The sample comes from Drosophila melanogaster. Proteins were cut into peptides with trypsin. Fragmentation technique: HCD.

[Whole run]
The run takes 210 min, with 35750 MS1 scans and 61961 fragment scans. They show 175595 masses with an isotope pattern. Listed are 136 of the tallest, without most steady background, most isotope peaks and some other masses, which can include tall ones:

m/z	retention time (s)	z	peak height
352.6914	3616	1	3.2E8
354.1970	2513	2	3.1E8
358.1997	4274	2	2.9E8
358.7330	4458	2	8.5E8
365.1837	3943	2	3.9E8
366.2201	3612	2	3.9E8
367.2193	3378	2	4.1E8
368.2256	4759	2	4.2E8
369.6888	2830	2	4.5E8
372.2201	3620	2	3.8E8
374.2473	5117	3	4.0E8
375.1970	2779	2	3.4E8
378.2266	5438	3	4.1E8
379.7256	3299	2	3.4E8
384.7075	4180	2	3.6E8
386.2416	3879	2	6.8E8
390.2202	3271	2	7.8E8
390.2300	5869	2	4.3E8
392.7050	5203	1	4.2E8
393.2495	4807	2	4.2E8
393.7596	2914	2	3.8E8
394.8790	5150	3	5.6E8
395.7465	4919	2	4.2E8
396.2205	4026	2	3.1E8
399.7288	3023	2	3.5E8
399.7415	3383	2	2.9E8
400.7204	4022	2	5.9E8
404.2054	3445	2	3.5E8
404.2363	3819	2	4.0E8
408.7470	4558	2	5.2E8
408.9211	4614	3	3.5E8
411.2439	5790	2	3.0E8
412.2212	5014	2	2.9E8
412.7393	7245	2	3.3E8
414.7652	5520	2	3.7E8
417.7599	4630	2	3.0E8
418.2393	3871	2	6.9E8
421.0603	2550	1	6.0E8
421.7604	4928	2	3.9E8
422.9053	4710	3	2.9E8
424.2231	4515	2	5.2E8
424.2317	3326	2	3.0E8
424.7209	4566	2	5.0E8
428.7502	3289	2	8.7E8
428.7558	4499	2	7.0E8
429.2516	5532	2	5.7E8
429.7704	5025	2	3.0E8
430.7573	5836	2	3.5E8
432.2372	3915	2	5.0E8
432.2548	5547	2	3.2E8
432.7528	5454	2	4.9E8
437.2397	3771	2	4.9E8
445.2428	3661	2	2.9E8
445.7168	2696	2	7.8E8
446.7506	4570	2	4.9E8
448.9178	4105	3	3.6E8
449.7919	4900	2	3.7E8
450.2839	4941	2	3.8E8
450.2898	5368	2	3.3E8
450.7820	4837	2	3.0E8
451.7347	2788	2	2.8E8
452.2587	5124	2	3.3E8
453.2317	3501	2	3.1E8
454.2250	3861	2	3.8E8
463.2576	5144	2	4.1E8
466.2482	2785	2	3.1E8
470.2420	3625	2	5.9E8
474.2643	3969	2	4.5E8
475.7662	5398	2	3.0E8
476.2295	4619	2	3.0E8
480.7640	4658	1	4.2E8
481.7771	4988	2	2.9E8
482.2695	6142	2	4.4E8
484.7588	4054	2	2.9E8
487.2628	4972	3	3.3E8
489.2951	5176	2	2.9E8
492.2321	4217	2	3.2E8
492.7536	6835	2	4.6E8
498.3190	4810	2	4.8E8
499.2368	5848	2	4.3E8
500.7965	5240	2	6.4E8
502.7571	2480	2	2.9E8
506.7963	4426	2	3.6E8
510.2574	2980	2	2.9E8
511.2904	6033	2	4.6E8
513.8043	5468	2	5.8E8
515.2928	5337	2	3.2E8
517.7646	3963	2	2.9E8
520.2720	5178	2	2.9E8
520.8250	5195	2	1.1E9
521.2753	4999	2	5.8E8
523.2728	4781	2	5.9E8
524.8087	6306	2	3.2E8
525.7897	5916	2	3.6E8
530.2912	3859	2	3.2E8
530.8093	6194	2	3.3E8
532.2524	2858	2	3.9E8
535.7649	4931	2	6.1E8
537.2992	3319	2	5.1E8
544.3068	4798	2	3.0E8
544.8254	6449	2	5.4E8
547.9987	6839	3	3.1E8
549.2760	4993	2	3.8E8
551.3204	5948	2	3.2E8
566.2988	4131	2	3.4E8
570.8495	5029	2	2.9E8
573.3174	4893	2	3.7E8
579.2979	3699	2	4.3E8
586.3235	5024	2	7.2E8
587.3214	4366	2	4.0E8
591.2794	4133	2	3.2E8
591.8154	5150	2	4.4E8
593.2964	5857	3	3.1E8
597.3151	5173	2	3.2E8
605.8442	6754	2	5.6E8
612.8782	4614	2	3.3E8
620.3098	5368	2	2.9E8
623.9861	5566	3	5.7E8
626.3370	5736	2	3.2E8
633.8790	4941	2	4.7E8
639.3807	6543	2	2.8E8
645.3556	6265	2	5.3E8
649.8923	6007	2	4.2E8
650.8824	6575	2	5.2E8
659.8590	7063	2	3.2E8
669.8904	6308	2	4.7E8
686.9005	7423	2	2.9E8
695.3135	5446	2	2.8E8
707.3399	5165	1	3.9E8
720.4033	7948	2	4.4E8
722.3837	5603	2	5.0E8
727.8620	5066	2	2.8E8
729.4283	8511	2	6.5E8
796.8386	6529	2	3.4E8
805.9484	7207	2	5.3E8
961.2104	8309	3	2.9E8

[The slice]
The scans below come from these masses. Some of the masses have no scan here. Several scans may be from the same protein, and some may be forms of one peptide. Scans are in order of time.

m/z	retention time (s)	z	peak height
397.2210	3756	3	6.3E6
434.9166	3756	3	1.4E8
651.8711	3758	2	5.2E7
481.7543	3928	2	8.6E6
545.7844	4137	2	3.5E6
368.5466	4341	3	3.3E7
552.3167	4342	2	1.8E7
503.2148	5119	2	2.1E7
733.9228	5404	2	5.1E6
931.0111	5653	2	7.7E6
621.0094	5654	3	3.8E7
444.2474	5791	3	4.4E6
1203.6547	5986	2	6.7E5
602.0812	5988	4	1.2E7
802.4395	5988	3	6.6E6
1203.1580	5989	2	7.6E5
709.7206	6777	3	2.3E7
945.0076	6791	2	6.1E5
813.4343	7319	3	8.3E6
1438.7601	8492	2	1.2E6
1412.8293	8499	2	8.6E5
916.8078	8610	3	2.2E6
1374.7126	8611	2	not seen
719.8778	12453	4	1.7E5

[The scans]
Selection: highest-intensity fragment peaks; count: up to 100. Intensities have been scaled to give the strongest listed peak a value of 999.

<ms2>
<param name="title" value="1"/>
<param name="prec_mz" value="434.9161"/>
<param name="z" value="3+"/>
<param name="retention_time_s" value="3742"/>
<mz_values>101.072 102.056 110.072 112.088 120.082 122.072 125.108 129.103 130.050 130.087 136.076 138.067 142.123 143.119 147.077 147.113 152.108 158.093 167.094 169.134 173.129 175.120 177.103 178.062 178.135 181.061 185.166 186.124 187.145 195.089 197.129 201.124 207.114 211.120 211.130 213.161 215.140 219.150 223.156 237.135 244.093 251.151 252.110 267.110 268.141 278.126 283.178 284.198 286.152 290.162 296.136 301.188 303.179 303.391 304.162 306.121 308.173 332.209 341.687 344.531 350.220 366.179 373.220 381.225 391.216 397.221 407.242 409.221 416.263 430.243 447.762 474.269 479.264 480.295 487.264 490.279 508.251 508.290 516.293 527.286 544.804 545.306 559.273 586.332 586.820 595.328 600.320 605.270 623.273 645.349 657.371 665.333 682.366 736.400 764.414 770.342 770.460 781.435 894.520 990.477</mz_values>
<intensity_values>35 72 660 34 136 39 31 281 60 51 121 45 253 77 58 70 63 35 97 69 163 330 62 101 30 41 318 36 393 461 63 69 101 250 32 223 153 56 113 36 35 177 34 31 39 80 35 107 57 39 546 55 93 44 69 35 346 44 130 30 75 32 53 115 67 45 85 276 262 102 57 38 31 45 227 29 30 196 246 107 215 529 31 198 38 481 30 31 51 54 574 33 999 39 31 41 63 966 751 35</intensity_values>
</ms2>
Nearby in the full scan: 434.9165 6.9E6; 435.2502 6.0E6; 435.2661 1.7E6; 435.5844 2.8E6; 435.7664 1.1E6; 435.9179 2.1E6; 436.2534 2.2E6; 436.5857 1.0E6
Leading candidate: ITGHLVHELQR
Certainty: 99%
From: HL08109p (Acaa, Q9VL70)
Peak labels: 101.072 imm(Q) | 102.056 imm(E) | 110.072 imm(H) | 112.088 imm(R-NH3) | 158.093 y1-NH3 | 167.094 int. GH-CO | 175.120 y1 | 185.166 int. LV-CO | 187.145 a2 | 195.089 int. GH | 197.129 b2-H2O | 213.161 int. LV | 215.140 b2 | 223.156 int. HL-CO | 237.135 int. VH | 251.151 int. HL | 267.110 int. HE | 278.126 int. TGH-H2O | 286.152 y2-NH3 | 296.136 int. TGH | 303.179 y2 | 308.173 int. GHL | 341.687 y5++ | 344.531 y8+++ | 350.220 int. HLV | 366.179 int. VHE | 381.225 a4 | 397.221 y10+++ | 407.242 int. GHLV | 409.221 b4 | 416.263 y3 | 447.762 y7++ | 479.264 int. LVHE | 508.251 int. HELQ | 516.293 y8++ | 544.804 y9++ | 545.306 y4 | 586.820 y10-NH3++ | 595.328 y10++ | 665.333 y5-NH3 | 682.366 y5 | 764.414 y6-NH3 | 781.435 y6 | 894.520 y7

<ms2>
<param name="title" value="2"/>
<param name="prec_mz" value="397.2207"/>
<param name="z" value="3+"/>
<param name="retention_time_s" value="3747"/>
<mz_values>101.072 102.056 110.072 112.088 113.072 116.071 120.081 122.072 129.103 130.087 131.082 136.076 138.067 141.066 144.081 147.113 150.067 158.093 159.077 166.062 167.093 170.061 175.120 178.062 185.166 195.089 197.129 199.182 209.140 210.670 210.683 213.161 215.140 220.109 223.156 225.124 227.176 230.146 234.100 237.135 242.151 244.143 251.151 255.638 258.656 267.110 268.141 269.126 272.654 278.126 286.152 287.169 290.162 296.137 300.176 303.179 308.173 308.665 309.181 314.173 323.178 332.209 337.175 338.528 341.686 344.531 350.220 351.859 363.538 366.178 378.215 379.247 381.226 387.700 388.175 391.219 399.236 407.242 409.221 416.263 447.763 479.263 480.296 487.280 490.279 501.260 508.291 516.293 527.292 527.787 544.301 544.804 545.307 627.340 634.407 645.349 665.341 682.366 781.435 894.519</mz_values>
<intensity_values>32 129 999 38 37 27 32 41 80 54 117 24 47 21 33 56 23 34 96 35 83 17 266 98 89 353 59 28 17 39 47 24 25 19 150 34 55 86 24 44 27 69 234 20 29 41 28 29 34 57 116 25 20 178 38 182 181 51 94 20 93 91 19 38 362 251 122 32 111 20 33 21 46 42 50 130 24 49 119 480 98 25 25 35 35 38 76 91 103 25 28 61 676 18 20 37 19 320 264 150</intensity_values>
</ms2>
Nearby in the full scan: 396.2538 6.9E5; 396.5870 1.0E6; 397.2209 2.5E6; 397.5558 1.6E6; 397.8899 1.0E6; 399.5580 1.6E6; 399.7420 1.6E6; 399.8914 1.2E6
Against scan 1, the neutral mass is about 113.09 Da lighter. The two peak together, so the shorter may have broken off the longer in the ion source. Recurring here: that scan's y5, y5++, y6, y7, y7++, y8++, y8+++ and y9++. Shifted by that mass: that scan's b4 to 296.137 (b3 here).
Leading candidate: TGHLVHELQR
Certainty: 99%
From: HL08109p (Acaa, Q9VL70)
Peak labels: 101.072 imm(Q) | 102.056 imm(E) | 110.072 imm(H) | 112.088 imm(R-NH3) | 131.082 a2 | 141.066 b2-H2O | 158.093 y1-NH3 | 159.077 b2 | 167.093 int. GH-CO | 175.120 y1 | 185.166 int. LV-CO | 195.089 int. GH | 209.140 int. VH-CO | 213.161 int. LV | 223.156 int. HL-CO | 237.135 int. VH | 242.151 int. LQ | 251.151 int. HL | 267.110 int. HE | 268.141 a3 | 278.126 b3-H2O | 286.152 y2-NH3 | 296.137 b3 | 303.179 y2 | 308.173 int. GHL | 314.173 b6-H2O++ | 323.178 b6++ | 341.686 y5++ | 344.531 y8+++ | 350.220 int. HLV | 363.538 y9+++ | 366.178 int. VHE | 381.226 a4 | 387.700 b7++ | 391.219 y6++ | 399.236 y3-NH3 | 407.242 int. GHLV | 409.221 b4 | 416.263 y3 | 447.763 y7++ | 479.263 int. LVHE | 480.296 a5 | 487.280 int. HLVH | 490.279 b5-H2O | 508.291 b5 | 516.293 y8++ | 527.292 y4-H2O | 544.804 y9++ | 545.307 y4 | 627.340 b6-H2O | 645.349 b6 | 665.341 y5-NH3 | 682.366 y5 | 781.435 y6 | 894.519 y7

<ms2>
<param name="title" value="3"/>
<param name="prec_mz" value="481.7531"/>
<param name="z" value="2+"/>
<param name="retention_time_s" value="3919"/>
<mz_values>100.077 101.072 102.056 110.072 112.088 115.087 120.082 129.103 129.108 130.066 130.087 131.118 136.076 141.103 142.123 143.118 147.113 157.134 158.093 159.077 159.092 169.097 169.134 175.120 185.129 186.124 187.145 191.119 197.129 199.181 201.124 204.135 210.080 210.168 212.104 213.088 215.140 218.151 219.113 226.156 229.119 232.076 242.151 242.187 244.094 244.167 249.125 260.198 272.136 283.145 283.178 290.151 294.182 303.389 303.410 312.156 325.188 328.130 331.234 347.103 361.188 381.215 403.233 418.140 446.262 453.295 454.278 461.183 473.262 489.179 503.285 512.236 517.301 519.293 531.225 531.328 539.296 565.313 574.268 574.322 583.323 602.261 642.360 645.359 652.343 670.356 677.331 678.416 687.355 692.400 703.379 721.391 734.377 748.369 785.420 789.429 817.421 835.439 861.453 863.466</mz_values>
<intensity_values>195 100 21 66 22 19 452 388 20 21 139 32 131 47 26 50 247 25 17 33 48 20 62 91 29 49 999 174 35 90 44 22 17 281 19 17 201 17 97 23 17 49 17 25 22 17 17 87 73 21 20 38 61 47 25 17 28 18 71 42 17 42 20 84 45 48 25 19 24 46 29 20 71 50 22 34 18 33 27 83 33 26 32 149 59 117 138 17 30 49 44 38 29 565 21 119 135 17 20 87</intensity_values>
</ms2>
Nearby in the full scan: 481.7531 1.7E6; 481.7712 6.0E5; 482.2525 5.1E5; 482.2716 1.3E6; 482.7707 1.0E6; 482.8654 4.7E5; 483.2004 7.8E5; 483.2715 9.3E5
Leading candidate: TLAC[Carbamidomethyl]ADALK
Certainty: 99%
From: HL08109p (Acaa, Q9VL70)
Peak labels: 129.103 y1-H2O | 130.087 y1-NH3 | 147.113 y1 | 187.145 a2 | 197.129 b2-H2O | 215.140 b2 | 242.187 y2-H2O | 260.198 y2 | 331.234 y3 | 347.103 int. C[Carbamidomethyl]AD | 418.140 int. AC[Carbamidomethyl]AD | 446.262 y4 | 517.301 y5 | 677.331 y6 | 748.369 y7 | 861.453 y8

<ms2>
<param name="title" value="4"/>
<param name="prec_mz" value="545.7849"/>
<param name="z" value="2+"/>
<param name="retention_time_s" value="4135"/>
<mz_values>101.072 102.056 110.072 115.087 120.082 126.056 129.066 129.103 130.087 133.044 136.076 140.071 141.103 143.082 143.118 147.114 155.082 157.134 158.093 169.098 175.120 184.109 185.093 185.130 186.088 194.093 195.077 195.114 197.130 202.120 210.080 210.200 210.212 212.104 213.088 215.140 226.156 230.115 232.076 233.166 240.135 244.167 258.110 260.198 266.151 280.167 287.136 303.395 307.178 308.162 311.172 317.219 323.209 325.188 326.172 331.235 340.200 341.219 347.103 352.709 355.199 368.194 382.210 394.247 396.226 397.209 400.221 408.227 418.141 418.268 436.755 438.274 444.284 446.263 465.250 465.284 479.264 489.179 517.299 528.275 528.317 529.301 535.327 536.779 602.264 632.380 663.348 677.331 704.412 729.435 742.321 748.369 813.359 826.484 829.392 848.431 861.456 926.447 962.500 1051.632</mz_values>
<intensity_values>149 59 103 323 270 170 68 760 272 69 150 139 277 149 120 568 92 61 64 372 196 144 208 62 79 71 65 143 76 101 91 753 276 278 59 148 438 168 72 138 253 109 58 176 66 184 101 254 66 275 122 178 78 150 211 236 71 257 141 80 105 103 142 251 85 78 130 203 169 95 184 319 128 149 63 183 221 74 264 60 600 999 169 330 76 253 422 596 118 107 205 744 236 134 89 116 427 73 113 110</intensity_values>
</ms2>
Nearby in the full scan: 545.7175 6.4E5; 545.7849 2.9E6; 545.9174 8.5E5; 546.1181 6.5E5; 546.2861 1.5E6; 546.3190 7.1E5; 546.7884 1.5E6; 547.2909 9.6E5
Compared with scan 3, the neutral mass is about 128.06 Da heavier. Shared peaks include scan 3's y1, y2, y3, y4, y5, y6, y7 and y8.
Leading candidate: QTLAC[Carbamidomethyl]ADALK
Certainty: 99%
From: HL08109p (Acaa, Q9VL70)
Peak labels: 101.072 a1 | 129.103 y1-H2O | 130.087 y1-NH3 | 133.044 imm(C(cam)) | 147.114 y1 | 202.120 a2 | 212.104 b2-H2O | 213.088 b2-NH3 | 230.115 b2 | 258.110 int. ADA | 260.198 y2 | 325.188 b3-H2O | 326.172 b3-NH3 | 331.235 y3 | 347.103 int. C[Carbamidomethyl]AD | 396.226 b4-H2O | 397.209 b4-NH3 | 418.141 int. AC[Carbamidomethyl]AD | 446.263 y4 | 517.299 y5 | 536.779 prec-H2O++ | 677.331 y6 | 742.321 b7-H2O | 748.369 y7 | 813.359 b8-H2O | 861.456 y8 | 926.447 b9-H2O | 962.500 y9

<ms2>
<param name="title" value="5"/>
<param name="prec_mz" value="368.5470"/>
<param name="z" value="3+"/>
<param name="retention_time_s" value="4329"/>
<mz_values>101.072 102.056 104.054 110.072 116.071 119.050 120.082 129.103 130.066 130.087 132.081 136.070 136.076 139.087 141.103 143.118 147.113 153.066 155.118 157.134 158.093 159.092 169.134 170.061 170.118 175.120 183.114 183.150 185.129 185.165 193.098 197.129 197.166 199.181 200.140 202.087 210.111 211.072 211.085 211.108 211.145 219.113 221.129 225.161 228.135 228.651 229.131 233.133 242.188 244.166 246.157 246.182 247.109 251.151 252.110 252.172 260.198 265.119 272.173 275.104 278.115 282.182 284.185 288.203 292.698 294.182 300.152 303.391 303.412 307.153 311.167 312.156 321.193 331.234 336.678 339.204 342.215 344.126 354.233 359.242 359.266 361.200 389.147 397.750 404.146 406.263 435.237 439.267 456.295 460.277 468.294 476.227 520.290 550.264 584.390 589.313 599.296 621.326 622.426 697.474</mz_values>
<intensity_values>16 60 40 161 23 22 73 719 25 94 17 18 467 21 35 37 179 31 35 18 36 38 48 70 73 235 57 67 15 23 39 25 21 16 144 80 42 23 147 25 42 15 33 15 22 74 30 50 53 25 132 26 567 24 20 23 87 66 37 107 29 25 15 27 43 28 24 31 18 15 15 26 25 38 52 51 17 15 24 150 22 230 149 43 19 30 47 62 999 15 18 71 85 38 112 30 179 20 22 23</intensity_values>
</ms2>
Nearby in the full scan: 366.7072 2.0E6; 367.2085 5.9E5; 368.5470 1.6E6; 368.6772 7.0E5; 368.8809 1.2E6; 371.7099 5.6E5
Leading candidate: EYNLKPLAR
Certainty: 99%
From: HL08109p (Acaa, Q9VL70)
Peak labels: 102.056 a1 | 136.076 imm(Y) | 158.093 y1-NH3 | 175.120 y1 | 228.651 y4++ | 229.131 y2-NH3 | 246.157 y2 | 265.119 a2 | 275.104 b2-H2O | 282.182 int. PLA | 284.185 y5-NH3++ | 292.698 y5++ | 342.215 y3-NH3 | 359.242 y3 | 389.147 b3-H2O | 397.750 y7-NH3++ | 406.263 y7++ | 439.267 y4-NH3 | 456.295 y4 | 584.390 y5 | 697.474 y6

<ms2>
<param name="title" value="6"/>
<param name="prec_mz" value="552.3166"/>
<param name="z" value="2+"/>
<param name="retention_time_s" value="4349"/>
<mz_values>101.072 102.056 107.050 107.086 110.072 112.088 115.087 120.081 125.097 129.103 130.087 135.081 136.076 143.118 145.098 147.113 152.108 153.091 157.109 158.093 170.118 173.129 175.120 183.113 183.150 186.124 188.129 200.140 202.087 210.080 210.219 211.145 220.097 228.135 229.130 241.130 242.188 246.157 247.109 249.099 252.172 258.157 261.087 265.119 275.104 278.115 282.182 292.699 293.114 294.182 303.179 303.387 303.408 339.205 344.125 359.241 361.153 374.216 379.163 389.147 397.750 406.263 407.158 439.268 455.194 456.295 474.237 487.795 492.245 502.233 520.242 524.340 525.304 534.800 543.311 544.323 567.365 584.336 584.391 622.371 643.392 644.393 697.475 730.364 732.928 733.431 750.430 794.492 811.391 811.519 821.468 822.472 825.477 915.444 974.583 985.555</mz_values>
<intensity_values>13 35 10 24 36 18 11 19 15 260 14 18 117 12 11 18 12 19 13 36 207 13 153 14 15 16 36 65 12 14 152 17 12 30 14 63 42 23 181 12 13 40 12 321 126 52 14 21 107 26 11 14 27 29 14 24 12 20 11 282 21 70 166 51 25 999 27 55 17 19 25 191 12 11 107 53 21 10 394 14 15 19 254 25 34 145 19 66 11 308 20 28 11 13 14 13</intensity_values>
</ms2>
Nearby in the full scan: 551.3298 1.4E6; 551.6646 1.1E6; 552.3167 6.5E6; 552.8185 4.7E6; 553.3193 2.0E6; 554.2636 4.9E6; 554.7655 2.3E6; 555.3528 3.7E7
Same neutral mass as scan 5, at another charge and at about the same time. The peaks in common include scan 5's y1, y2, y3, y4, y5, y5++, y6 and y7++.
Leading candidate: EYNLKPLAR
Certainty: 99%
From: HL08109p (Acaa, Q9VL70)
Peak labels: 102.056 a1 | 112.088 imm(R-NH3) | 136.076 imm(Y) | 157.109 y1-H2O | 158.093 y1-NH3 | 175.120 y1 | 183.150 int. PL-CO | 200.140 int. NL-CO | 211.145 int. PL | 228.135 int. NL | 229.130 y2-NH3 | 242.188 int. LK | 246.157 y2 | 265.119 a2 | 275.104 b2-H2O | 278.115 int. YN | 282.182 int. PLA | 292.699 y5++ | 293.114 b2 | 359.241 y3 | 379.163 a3 | 389.147 b3-H2O | 397.750 y7-NH3++ | 406.263 y7++ | 407.158 b3 | 439.268 y4-NH3 | 456.295 y4 | 487.795 y8++ | 492.245 a4 | 502.233 b4-H2O | 520.242 b4 | 543.311 prec-H2O++ | 567.365 y5-NH3 | 584.391 y5 | 697.475 y6 | 794.492 y7-NH3 | 811.519 y7 | 974.583 y8

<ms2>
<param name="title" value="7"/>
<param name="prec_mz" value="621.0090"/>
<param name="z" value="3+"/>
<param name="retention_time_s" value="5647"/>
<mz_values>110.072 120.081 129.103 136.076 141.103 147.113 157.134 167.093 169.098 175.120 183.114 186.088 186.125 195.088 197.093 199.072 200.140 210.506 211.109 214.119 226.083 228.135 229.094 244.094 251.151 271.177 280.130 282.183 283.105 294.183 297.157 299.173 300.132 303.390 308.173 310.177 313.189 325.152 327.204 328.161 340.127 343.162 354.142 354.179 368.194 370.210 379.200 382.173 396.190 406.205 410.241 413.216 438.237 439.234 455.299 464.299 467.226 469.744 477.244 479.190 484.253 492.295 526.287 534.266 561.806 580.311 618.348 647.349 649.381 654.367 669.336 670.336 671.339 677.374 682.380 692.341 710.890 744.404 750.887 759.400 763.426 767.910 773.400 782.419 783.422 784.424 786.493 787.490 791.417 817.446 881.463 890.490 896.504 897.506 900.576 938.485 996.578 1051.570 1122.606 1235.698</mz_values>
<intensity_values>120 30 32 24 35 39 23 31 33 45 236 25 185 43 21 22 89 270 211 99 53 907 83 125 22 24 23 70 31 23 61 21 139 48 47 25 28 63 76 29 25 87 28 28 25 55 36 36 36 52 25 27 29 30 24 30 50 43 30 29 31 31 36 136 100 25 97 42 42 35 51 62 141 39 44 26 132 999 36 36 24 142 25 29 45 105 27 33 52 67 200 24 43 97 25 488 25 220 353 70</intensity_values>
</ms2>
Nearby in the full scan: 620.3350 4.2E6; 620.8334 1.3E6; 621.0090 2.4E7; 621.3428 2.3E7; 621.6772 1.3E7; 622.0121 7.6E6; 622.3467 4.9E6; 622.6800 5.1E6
Leading candidate: LNVNGGAIALGHPLGASGSR
Certainty: 99%
From: HL08109p (Acaa, Q9VL70)
Peak labels: 110.072 imm(H) | 167.093 int. GH-CO | 175.120 y1 | 186.088 int. GGA | 186.125 int. NV-CO | 195.088 int. GH | 200.140 a2 | 211.109 b2-NH3 | 214.119 int. NV | 228.135 b2 | 229.094 int. NGG | 299.173 int. GGAI | 300.132 int. NGGA | 308.173 int. LGH | 310.177 b3-NH3 | 313.189 int. GAIA | 327.204 b3 | 328.161 int. NVN | 406.205 y4 | 469.744 y10++ | 477.244 y5 | 526.287 y11++ | 534.266 y6 | 561.806 y12++ | 618.348 y13++ | 647.349 y7 | 682.380 y15++ | 710.890 y16++ | 744.404 y8 | 759.400 y17-NH3++ | 767.910 y17++ | 817.446 y18++ | 881.463 y9 | 938.485 y10 | 1051.570 y11 | 1122.606 y12 | 1235.698 y13

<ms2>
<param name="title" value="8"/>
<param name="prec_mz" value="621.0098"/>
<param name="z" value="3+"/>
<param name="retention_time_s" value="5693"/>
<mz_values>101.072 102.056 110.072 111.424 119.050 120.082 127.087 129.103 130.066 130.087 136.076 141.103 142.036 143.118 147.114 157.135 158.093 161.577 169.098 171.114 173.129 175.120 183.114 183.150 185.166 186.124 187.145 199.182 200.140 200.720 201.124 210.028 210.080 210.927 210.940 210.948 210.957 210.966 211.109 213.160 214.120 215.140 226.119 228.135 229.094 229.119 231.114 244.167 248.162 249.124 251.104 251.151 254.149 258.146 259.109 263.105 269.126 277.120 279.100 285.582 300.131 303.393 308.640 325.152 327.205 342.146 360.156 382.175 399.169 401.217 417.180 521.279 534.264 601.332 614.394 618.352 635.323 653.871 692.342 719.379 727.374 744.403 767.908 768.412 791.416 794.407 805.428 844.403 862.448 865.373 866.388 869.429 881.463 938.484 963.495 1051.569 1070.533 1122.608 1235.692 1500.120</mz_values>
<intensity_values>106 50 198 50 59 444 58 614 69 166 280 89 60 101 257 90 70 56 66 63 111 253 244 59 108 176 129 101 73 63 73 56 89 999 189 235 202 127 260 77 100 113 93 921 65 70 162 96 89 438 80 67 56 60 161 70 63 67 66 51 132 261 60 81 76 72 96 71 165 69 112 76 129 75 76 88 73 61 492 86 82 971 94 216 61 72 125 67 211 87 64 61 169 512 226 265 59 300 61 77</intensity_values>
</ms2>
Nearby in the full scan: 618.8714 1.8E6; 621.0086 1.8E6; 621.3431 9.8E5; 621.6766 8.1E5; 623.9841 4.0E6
Same precursor as scan 7. Shared peaks include scan 7's y8, y9, y10, y11, y12, y13, y13++ and y17++.
Leading candidate: LNVNGGAIALGHPLGASGSR
Certainty: 99%
From: HL08109p (Acaa, Q9VL70)
Peak labels: 110.072 imm(H) | 158.093 y1-NH3 | 175.120 y1 | 200.140 a2 | 211.109 b2-NH3 | 228.135 b2 | 229.094 int. NGG | 300.131 int. NGGA | 327.205 b3 | 534.264 y6 | 618.352 y13++ | 653.871 y14++ | 727.374 y8-NH3 | 744.403 y8 | 767.908 y17++ | 881.463 y9 | 938.484 y10 | 1051.569 y11 | 1122.608 y12 | 1235.692 y13

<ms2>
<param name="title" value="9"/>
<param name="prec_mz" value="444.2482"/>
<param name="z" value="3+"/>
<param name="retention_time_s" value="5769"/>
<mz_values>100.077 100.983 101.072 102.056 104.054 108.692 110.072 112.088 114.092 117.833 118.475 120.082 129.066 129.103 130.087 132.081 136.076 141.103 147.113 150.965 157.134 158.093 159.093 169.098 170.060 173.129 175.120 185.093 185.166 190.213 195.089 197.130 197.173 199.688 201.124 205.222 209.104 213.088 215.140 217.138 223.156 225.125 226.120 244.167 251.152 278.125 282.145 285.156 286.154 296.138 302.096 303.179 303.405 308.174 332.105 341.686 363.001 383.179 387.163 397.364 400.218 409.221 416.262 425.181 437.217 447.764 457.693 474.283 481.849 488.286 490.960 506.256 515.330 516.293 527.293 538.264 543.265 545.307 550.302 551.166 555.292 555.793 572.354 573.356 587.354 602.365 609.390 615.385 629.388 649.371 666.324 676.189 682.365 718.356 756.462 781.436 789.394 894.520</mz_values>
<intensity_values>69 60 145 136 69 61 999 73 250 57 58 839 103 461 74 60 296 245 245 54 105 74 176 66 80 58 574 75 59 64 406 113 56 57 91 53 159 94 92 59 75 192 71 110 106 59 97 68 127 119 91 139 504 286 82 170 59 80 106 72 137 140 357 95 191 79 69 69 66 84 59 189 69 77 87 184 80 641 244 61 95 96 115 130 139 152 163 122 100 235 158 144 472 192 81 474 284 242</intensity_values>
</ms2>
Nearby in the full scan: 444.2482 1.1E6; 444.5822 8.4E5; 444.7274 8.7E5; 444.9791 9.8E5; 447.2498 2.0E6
Against scan 1, the neutral mass is about 28.00 Da heavier. Recurring here: that scan's y3, y4, y5, y5++, y6, y7, y7++ and y8++. Shifted by that mass: that scan's b4 to 437.217.
Leading candidate: [Formyl]-ITGHLVHELQR
Certainty: 90%
From: HL08109p (Acaa, Q9VL70)
Peak labels: 101.072 imm(Q) | 102.056 imm(E) | 110.072 imm(H) | 112.088 imm(R-NH3) | 114.092 a1 | 158.093 y1-NH3 | 175.120 y1 | 215.140 a2 | 225.125 b2-H2O | 278.125 int. TGH-H2O | 282.145 b3-H2O | 286.154 y2-NH3 | 296.138 int. TGH | 303.179 y2 | 308.174 int. GHL | 341.686 y5++ | 409.221 a4 | 416.262 y3 | 437.217 b4 | 447.764 y7++ | 516.293 y8++ | 527.293 y4-H2O | 545.307 y4 | 550.302 b5 | 649.371 b6 | 682.365 y5 | 781.436 y6 | 894.520 y7

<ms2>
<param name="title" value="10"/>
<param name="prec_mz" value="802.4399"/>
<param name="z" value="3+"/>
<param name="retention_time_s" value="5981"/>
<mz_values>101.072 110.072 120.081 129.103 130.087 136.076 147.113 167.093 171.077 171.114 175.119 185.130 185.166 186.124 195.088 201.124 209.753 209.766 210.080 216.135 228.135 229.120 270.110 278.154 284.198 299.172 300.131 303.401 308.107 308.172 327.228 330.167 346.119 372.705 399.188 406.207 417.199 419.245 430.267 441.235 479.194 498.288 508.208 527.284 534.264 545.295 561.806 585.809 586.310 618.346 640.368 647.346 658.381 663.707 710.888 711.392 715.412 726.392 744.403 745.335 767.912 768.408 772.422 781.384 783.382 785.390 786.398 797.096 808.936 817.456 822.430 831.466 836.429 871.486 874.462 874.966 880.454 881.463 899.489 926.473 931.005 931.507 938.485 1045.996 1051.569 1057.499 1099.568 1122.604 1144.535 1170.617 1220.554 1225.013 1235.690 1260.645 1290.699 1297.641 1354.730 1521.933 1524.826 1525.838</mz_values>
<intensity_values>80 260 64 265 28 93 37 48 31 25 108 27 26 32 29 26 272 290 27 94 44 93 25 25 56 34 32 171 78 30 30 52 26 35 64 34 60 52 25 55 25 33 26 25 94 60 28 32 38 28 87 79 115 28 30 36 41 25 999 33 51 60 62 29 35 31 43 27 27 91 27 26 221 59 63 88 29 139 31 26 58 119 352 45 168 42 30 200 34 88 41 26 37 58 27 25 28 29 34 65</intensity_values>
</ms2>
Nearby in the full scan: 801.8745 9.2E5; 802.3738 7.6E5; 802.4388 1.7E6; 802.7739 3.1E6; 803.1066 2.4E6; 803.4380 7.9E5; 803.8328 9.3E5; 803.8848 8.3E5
Compared with scan 8, the neutral mass is about 544.29 Da heavier. Shared peaks include that scan's y8, y9, y10, y11, y12, y13, y13++ and y17++. Shifted by that mass: scan 8's b2 to 772.422 (b7 here), b3 to 871.486 (b8 here).
Leading candidate: LDTSKLNVNGGAIALGHPLGASGSR
Certainty: 99%
From: HL08109p (Acaa, Q9VL70)
Peak labels: 110.072 imm(H) | 167.093 int. GH-CO | 171.114 int. LG | 175.119 y1 | 185.130 int. AI | 195.088 int. GH | 201.124 a2 | 216.135 int. SK | 228.135 int. LN | 229.120 b2 | 299.172 int. GGAI | 300.131 int. NGGA | 308.172 int. LGH | 330.167 b3 | 372.705 y8++ | 399.188 b4-H2O | 406.207 y4 | 417.199 b4 | 430.267 int. TSKL | 441.235 y9++ | 527.284 b5-H2O | 534.264 y6 | 545.295 b5 | 561.806 y12++ | 585.809 b12++ | 586.310 b12++ 13C | 618.346 y13++ | 640.368 b6-H2O | 647.346 y7 | 658.381 b6 | 710.888 y16++ | 711.392 y16++ 13C | 726.392 y8-H2O | 744.403 y8 | 767.912 y17++ | 768.408 y17++ 13C | 772.422 b7 | 808.936 y18-NH3++ | 871.486 b8 | 874.462 y19++ | 874.966 y19++ 13C | 881.463 y9 | 931.005 y20++ | 931.507 y20++ 13C | 938.485 y10 | 1051.569 y11 | 1099.568 b11 | 1122.604 y12 | 1170.617 b12 | 1235.690 y13 | 1354.730 b14 | 1524.826 b16

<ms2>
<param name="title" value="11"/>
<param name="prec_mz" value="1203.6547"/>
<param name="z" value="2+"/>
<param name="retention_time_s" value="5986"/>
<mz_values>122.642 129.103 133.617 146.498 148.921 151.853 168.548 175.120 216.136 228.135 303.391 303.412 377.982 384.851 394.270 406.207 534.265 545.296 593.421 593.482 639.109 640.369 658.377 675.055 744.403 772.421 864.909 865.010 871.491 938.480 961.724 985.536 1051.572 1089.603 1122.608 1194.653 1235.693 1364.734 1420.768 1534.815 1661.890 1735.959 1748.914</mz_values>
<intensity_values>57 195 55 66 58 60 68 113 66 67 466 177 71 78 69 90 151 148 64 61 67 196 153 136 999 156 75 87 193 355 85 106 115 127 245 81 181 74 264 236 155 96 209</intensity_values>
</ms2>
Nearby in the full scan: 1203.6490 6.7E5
Leading candidate: LDTSKLNVNGGAIALGHPLGASGSR picked at isotope +1
Certainty: 98%
From: HL08109p (Acaa, Q9VL70)
Peak labels: 175.120 y1 | 216.136 int. SK | 228.135 int. LN | 406.207 y4 | 534.265 y6 | 545.296 b5 | 640.369 b6-H2O | 658.377 b6 | 744.403 y8 | 772.421 b7 | 871.491 b8 | 938.480 y10 | 985.536 b9 | 1051.572 y11 | 1122.608 y12 | 1235.693 y13 | 1420.768 y16 | 1534.815 y17 | 1661.890 b17

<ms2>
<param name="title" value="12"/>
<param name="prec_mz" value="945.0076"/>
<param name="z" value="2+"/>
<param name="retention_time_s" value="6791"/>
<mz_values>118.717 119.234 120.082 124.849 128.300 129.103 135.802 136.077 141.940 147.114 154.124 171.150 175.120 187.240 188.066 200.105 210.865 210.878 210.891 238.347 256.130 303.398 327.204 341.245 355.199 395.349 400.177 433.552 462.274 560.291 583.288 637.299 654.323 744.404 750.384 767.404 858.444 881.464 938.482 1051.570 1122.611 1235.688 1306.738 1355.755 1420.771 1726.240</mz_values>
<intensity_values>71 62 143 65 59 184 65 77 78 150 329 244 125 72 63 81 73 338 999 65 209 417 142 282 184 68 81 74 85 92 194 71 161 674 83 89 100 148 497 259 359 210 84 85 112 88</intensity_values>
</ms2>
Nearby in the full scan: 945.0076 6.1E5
Relative to scan 8, this peptide measures about 27.99 Da heavier. Recurring here: scan 8's y1, y8, y9, y10, y11, y12 and y13. Shifted by that mass: that scan's b2 to 256.130, b3 to 355.199.
Leading candidate: [Formyl]-LNVNGGAIALGHPLGASGSR
Certainty: 80%
From: HL08109p (Acaa, Q9VL70), if the peptide is right
Peak labels: 175.120 y1 | 256.130 b2 | 327.204 a3 | 355.199 b3 | 583.288 b6 | 637.299 b7-NH3 | 654.323 b7 | 744.404 y8 | 750.384 b8-NH3 | 767.404 b8 | 881.464 y9 | 938.482 y10 | 1051.570 y11 | 1122.611 y12 | 1235.688 y13 | 1306.738 y14 | 1355.755 b14 | 1420.771 y16

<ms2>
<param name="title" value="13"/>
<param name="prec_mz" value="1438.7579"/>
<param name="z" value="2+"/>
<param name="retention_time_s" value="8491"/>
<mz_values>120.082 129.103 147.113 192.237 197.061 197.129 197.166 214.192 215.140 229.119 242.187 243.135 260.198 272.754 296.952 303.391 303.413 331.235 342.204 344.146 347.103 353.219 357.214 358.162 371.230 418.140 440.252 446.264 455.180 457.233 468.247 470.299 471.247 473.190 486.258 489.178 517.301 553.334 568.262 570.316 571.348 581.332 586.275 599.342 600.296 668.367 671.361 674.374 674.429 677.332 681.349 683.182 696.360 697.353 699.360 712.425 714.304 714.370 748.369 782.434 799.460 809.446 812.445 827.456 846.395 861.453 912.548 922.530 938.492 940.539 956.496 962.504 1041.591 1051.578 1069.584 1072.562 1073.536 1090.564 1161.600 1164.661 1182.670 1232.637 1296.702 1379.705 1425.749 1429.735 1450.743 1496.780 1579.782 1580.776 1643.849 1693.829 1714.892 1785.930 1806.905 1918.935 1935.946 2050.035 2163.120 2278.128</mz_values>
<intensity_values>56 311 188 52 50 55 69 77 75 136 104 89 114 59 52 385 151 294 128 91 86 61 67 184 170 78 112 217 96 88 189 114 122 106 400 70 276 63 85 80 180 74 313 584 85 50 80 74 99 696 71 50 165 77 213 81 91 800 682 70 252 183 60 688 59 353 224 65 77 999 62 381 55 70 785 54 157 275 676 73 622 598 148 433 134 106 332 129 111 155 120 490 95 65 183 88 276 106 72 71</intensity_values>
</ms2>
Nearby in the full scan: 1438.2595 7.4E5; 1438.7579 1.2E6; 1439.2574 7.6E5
Leading candidate: KLEDIDLIEINEAFAAQTLAC[Carbamidomethyl]ADALK picked at isotope +1
Certainty: 99%
From: HL08109p (Acaa, Q9VL70)
Peak labels: 120.082 imm(F) | 129.103 y1-H2O | 147.113 y1 | 197.129 int. TL-H2O | 214.192 a2 | 215.140 int. TL | 229.119 int. DI | 242.187 b2 | 243.135 int. LE | 260.198 y2 | 331.235 y3 | 342.204 int. IDL | 344.146 int. DID | 347.103 int. C[Carbamidomethyl]AD | 353.219 b3-H2O | 358.162 int. LED | 371.230 b3 | 418.140 int. AC[Carbamidomethyl]AD | 446.264 y4 | 457.233 int. DIDL | 468.247 b4-H2O | 471.247 int. LEDI | 473.190 int. EDID | 486.258 b4 | 517.301 y5 | 571.348 a5 | 581.332 b5-H2O | 599.342 b5 | 677.332 y6 | 681.349 y13-H2O++ | 696.360 b6-H2O | 714.370 b6 | 748.369 y7 | 799.460 a7 | 809.446 b7-H2O | 827.456 b7 | 861.453 y8 | 912.548 a8 | 922.530 b8-H2O | 940.539 b8 | 962.504 y9 | 1041.591 a9 | 1051.578 b9-H2O | 1069.584 b9 | 1073.536 y10-NH3 | 1090.564 y10 | 1161.600 y11 | 1164.661 b10-H2O | 1182.670 b10 | 1232.637 y12 | 1296.702 b11 | 1379.705 y13 | 1425.749 b12 | 1429.735 prec-NH3++ | 1450.743 y14 | 1496.780 b13 | 1579.782 y15 | 1580.776 y15 13C | 1643.849 b14 | 1693.829 y16 | 1714.892 b15 | 1785.930 b16 | 1806.905 y17 | 1918.935 y18-NH3 | 1935.946 y18

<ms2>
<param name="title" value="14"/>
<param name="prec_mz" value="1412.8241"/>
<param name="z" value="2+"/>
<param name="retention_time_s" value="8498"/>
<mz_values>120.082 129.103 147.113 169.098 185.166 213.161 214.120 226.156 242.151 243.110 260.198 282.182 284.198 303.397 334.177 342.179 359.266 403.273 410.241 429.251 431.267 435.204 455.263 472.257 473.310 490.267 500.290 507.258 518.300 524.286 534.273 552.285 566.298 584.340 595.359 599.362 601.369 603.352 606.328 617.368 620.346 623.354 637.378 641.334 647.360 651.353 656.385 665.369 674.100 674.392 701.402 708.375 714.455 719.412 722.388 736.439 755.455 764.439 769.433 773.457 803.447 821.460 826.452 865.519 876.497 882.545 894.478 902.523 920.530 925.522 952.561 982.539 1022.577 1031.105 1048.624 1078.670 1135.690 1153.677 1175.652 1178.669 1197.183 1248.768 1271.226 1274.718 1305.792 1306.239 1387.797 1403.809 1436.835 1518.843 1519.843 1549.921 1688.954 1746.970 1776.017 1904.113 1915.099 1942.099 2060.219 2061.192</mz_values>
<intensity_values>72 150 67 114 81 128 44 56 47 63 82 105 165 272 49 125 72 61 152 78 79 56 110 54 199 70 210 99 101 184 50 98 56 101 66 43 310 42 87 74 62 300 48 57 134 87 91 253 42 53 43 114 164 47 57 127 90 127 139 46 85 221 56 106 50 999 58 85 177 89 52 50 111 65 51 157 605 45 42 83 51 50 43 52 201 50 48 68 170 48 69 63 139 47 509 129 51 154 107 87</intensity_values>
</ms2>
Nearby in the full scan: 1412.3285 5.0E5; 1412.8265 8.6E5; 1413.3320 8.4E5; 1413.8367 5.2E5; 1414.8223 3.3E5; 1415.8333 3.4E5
Leading candidate: LVAFSFVGVKPEIMGIGPVPAIQNVLK picked at isotope +1
Certainty: 99%
From: HL08109p (Acaa, Q9VL70)
Peak labels: 120.082 imm(F) | 129.103 y1-H2O | 147.113 y1 | 169.098 int. PA | 185.166 a2 | 213.161 b2 | 214.120 int. NV | 226.156 int. KP | 242.151 int. IQ | 243.110 int. QN | 260.198 y2 | 282.182 int. PAI | 284.198 b3 | 334.177 int. SFV | 342.179 int. QNV | 359.266 y3 | 403.273 a4 | 410.241 int. PAIQ | 431.267 b4 | 455.263 int. IQNV | 473.310 y4 | 500.290 b5-H2O | 518.300 b5 | 524.286 int. PAIQN | 584.340 y5-NH3 | 601.369 y5 | 623.354 int. PAIQNV | 637.378 a6 | 641.334 int. PEIMGI | 647.360 b6-H2O | 665.369 b6 | 714.455 y6 | 736.439 a7 | 764.439 b7 | 803.447 b8-H2O | 821.460 b8 | 865.519 y8-NH3 | 882.545 y8 | 902.523 b9-H2O | 920.530 b9 | 952.561 y18++ | 1048.624 b10 | 1078.670 y10 | 1135.690 y11 | 1153.677 y22++ | 1197.183 y23++ | 1248.768 y12 | 1274.718 b12 | 1305.792 y13 | 1306.239 y25++ | 1387.797 b13 | 1403.809 prec-NH3++ | 1436.835 y14 | 1518.843 b14 | 1519.843 b14 13C | 1549.921 y15 | 1688.954 b16 | 1776.017 y17 | 1904.113 y18 | 1942.099 b19 | 2060.219 y20

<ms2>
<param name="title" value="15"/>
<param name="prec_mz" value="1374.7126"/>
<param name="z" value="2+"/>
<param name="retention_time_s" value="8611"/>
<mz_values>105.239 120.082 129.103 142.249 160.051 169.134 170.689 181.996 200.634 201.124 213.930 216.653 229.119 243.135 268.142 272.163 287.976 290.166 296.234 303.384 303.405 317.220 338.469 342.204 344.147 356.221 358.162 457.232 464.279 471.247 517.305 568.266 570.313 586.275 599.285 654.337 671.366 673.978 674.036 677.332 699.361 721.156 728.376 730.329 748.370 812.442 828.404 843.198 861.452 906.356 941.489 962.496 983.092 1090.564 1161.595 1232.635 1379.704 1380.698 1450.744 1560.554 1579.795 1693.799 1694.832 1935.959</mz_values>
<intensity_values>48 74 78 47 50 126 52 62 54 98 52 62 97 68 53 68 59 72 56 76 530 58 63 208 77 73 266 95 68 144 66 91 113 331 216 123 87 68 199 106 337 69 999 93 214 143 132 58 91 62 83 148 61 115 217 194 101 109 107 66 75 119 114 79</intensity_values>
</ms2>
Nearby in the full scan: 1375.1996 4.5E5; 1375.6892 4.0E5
Leading candidate: LEDIDLIEINEAFAAQTLAC[Carbamidomethyl]ADALK picked at isotope +1
Certainty: 90%
From: HL08109p (Acaa, Q9VL70)
Peak labels: 120.082 imm(F) | 129.103 y1-H2O | 243.135 b2 | 342.204 int. IDL | 344.147 int. DID | 356.221 int. LIE | 358.162 b3 | 457.232 int. DIDL | 471.247 b4 | 517.305 y5 | 568.266 b5-H2O | 586.275 b5 | 671.366 a6 | 677.332 y6 | 699.361 b6 | 748.370 y7 | 812.442 b7 | 861.452 y8 | 941.489 b8 | 962.496 y9 | 1090.564 y10 | 1161.595 y11 | 1232.635 y12 | 1379.704 y13 | 1380.698 y13 13C | 1450.744 y14 | 1579.795 y15 | 1935.959 y18

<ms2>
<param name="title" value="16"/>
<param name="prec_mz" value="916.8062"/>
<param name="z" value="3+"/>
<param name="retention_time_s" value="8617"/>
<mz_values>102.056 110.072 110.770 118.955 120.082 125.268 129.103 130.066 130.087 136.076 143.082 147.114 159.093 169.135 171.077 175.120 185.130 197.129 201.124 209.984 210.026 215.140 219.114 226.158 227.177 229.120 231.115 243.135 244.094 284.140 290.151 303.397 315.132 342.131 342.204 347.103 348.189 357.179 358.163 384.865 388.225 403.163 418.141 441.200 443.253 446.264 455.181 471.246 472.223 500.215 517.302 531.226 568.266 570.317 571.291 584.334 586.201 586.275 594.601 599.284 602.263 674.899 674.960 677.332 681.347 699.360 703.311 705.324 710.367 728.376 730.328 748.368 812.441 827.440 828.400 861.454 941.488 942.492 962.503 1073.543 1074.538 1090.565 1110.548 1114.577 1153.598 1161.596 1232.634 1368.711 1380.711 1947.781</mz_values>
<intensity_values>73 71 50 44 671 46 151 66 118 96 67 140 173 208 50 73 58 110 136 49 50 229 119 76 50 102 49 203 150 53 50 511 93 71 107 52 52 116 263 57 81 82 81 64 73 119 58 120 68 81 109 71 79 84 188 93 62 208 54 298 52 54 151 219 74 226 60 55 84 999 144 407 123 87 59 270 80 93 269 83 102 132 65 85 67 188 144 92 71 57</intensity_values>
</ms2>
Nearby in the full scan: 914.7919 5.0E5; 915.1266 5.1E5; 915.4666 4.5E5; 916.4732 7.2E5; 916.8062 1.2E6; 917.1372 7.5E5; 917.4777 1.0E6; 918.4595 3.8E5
Leading candidate: LEDIDLIEINEAFAAQTLAC[Carbamidomethyl]ADALK picked at isotope +1
Certainty: 98%
From: HL08109p (Acaa, Q9VL70)
Peak labels: 102.056 imm(E) | 120.082 imm(F) | 129.103 y1-H2O | 130.087 y1-NH3 | 147.114 y1 | 215.140 a2 | 243.135 b2 | 290.151 int. AFA | 315.132 int. NEA | 342.204 int. IDL | 347.103 int. C[Carbamidomethyl]AD | 357.179 int. EIN | 358.163 b3 | 418.141 int. AC[Carbamidomethyl]AD | 443.253 a4 | 446.264 y4 | 471.246 b4 | 517.302 y5 | 568.266 b5-H2O | 586.275 b5 | 677.332 y6 | 681.347 b6-H2O | 699.360 b6 | 748.368 y7 | 812.441 b7 | 861.454 y8 | 941.488 b8 | 942.492 b8 13C | 962.503 y9 | 1073.543 y10-NH3 | 1074.538 y10-NH3 13C | 1090.565 y10 | 1161.596 y11 | 1232.634 y12

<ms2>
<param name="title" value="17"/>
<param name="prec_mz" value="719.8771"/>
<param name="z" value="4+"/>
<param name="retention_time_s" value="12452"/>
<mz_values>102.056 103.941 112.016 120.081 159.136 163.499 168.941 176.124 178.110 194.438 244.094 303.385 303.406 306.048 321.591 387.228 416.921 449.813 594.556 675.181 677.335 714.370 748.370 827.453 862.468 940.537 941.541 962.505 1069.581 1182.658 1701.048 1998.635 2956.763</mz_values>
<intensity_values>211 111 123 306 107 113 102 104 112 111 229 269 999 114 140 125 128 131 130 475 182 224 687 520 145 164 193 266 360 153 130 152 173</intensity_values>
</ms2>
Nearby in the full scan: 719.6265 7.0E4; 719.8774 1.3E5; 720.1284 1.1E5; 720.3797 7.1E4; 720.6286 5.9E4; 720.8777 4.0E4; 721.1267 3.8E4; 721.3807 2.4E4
Leading candidate: KLEDIDLIEINEAFAAQTLAC[Carbamidomethyl]ADALK picked at isotope +1
Certainty: 80%
Alternatives: KLEDIDLIEIN[Deamidated]EAFAAQTLAC[Carbamidomethyl]ADALK - 5%
The extra dalton could be deamidation or an isotope peak.
From: HL08109p (Acaa, Q9VL70)
Peak labels for the leading candidate: 102.056 imm(E) | 120.081 imm(F) | 677.335 y6 | 714.370 b6 | 748.370 y7 | 827.453 b7 | 940.537 b8 | 941.541 b8 13C | 962.505 y9 | 1069.581 b9 | 1182.658 b10

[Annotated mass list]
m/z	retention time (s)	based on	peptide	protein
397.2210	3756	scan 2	TGHLVHELQR	Acaa
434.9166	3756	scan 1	ITGHLVHELQR	Acaa
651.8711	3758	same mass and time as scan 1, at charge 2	ITGHLVHELQR	Acaa
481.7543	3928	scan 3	TLAC[Carbamidomethyl]ADALK	Acaa
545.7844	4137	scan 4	QTLAC[Carbamidomethyl]ADALK	Acaa
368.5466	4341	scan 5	EYNLKPLAR	Acaa
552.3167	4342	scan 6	EYNLKPLAR	Acaa
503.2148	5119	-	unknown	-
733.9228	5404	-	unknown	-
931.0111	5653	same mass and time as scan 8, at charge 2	LNVNGGAIALGHPLGASGSR	Acaa
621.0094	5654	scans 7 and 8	LNVNGGAIALGHPLGASGSR	Acaa
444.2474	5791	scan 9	[Formyl]-ITGHLVHELQR	Acaa
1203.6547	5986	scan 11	LDTSKLNVNGGAIALGHPLGASGSR picked at isotope +1	Acaa
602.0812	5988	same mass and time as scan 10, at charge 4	LDTSKLNVNGGAIALGHPLGASGSR	Acaa
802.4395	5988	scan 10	LDTSKLNVNGGAIALGHPLGASGSR	Acaa
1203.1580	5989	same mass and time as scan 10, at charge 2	LDTSKLNVNGGAIALGHPLGASGSR	Acaa
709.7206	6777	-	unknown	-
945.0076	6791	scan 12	[Formyl]-LNVNGGAIALGHPLGASGSR (uncertain)	Acaa, if the peptide is right
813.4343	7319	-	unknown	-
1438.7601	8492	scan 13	KLEDIDLIEINEAFAAQTLAC[Carbamidomethyl]ADALK picked at isotope +1	Acaa
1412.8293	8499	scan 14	LVAFSFVGVKPEIMGIGPVPAIQNVLK picked at isotope +1	Acaa
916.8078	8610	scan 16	LEDIDLIEINEAFAAQTLAC[Carbamidomethyl]ADALK picked at isotope +1	Acaa
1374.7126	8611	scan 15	LEDIDLIEINEAFAAQTLAC[Carbamidomethyl]ADALK picked at isotope +1	Acaa
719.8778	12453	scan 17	KLEDIDLIEINEAFAAQTLAC[Carbamidomethyl]ADALK picked at isotope +1 (uncertain)	Acaa

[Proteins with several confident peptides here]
- Scans 1, 2, 3, 4, 5, 6, 7, 8, 9, 10, 11, 13, 14, 15, 16 and 17: 10 peptides of HL08109p (Acaa, Q9VL70). These scans cover residues 272-307 and 312-373 of its 398 residues. Scan 12 may belong here too.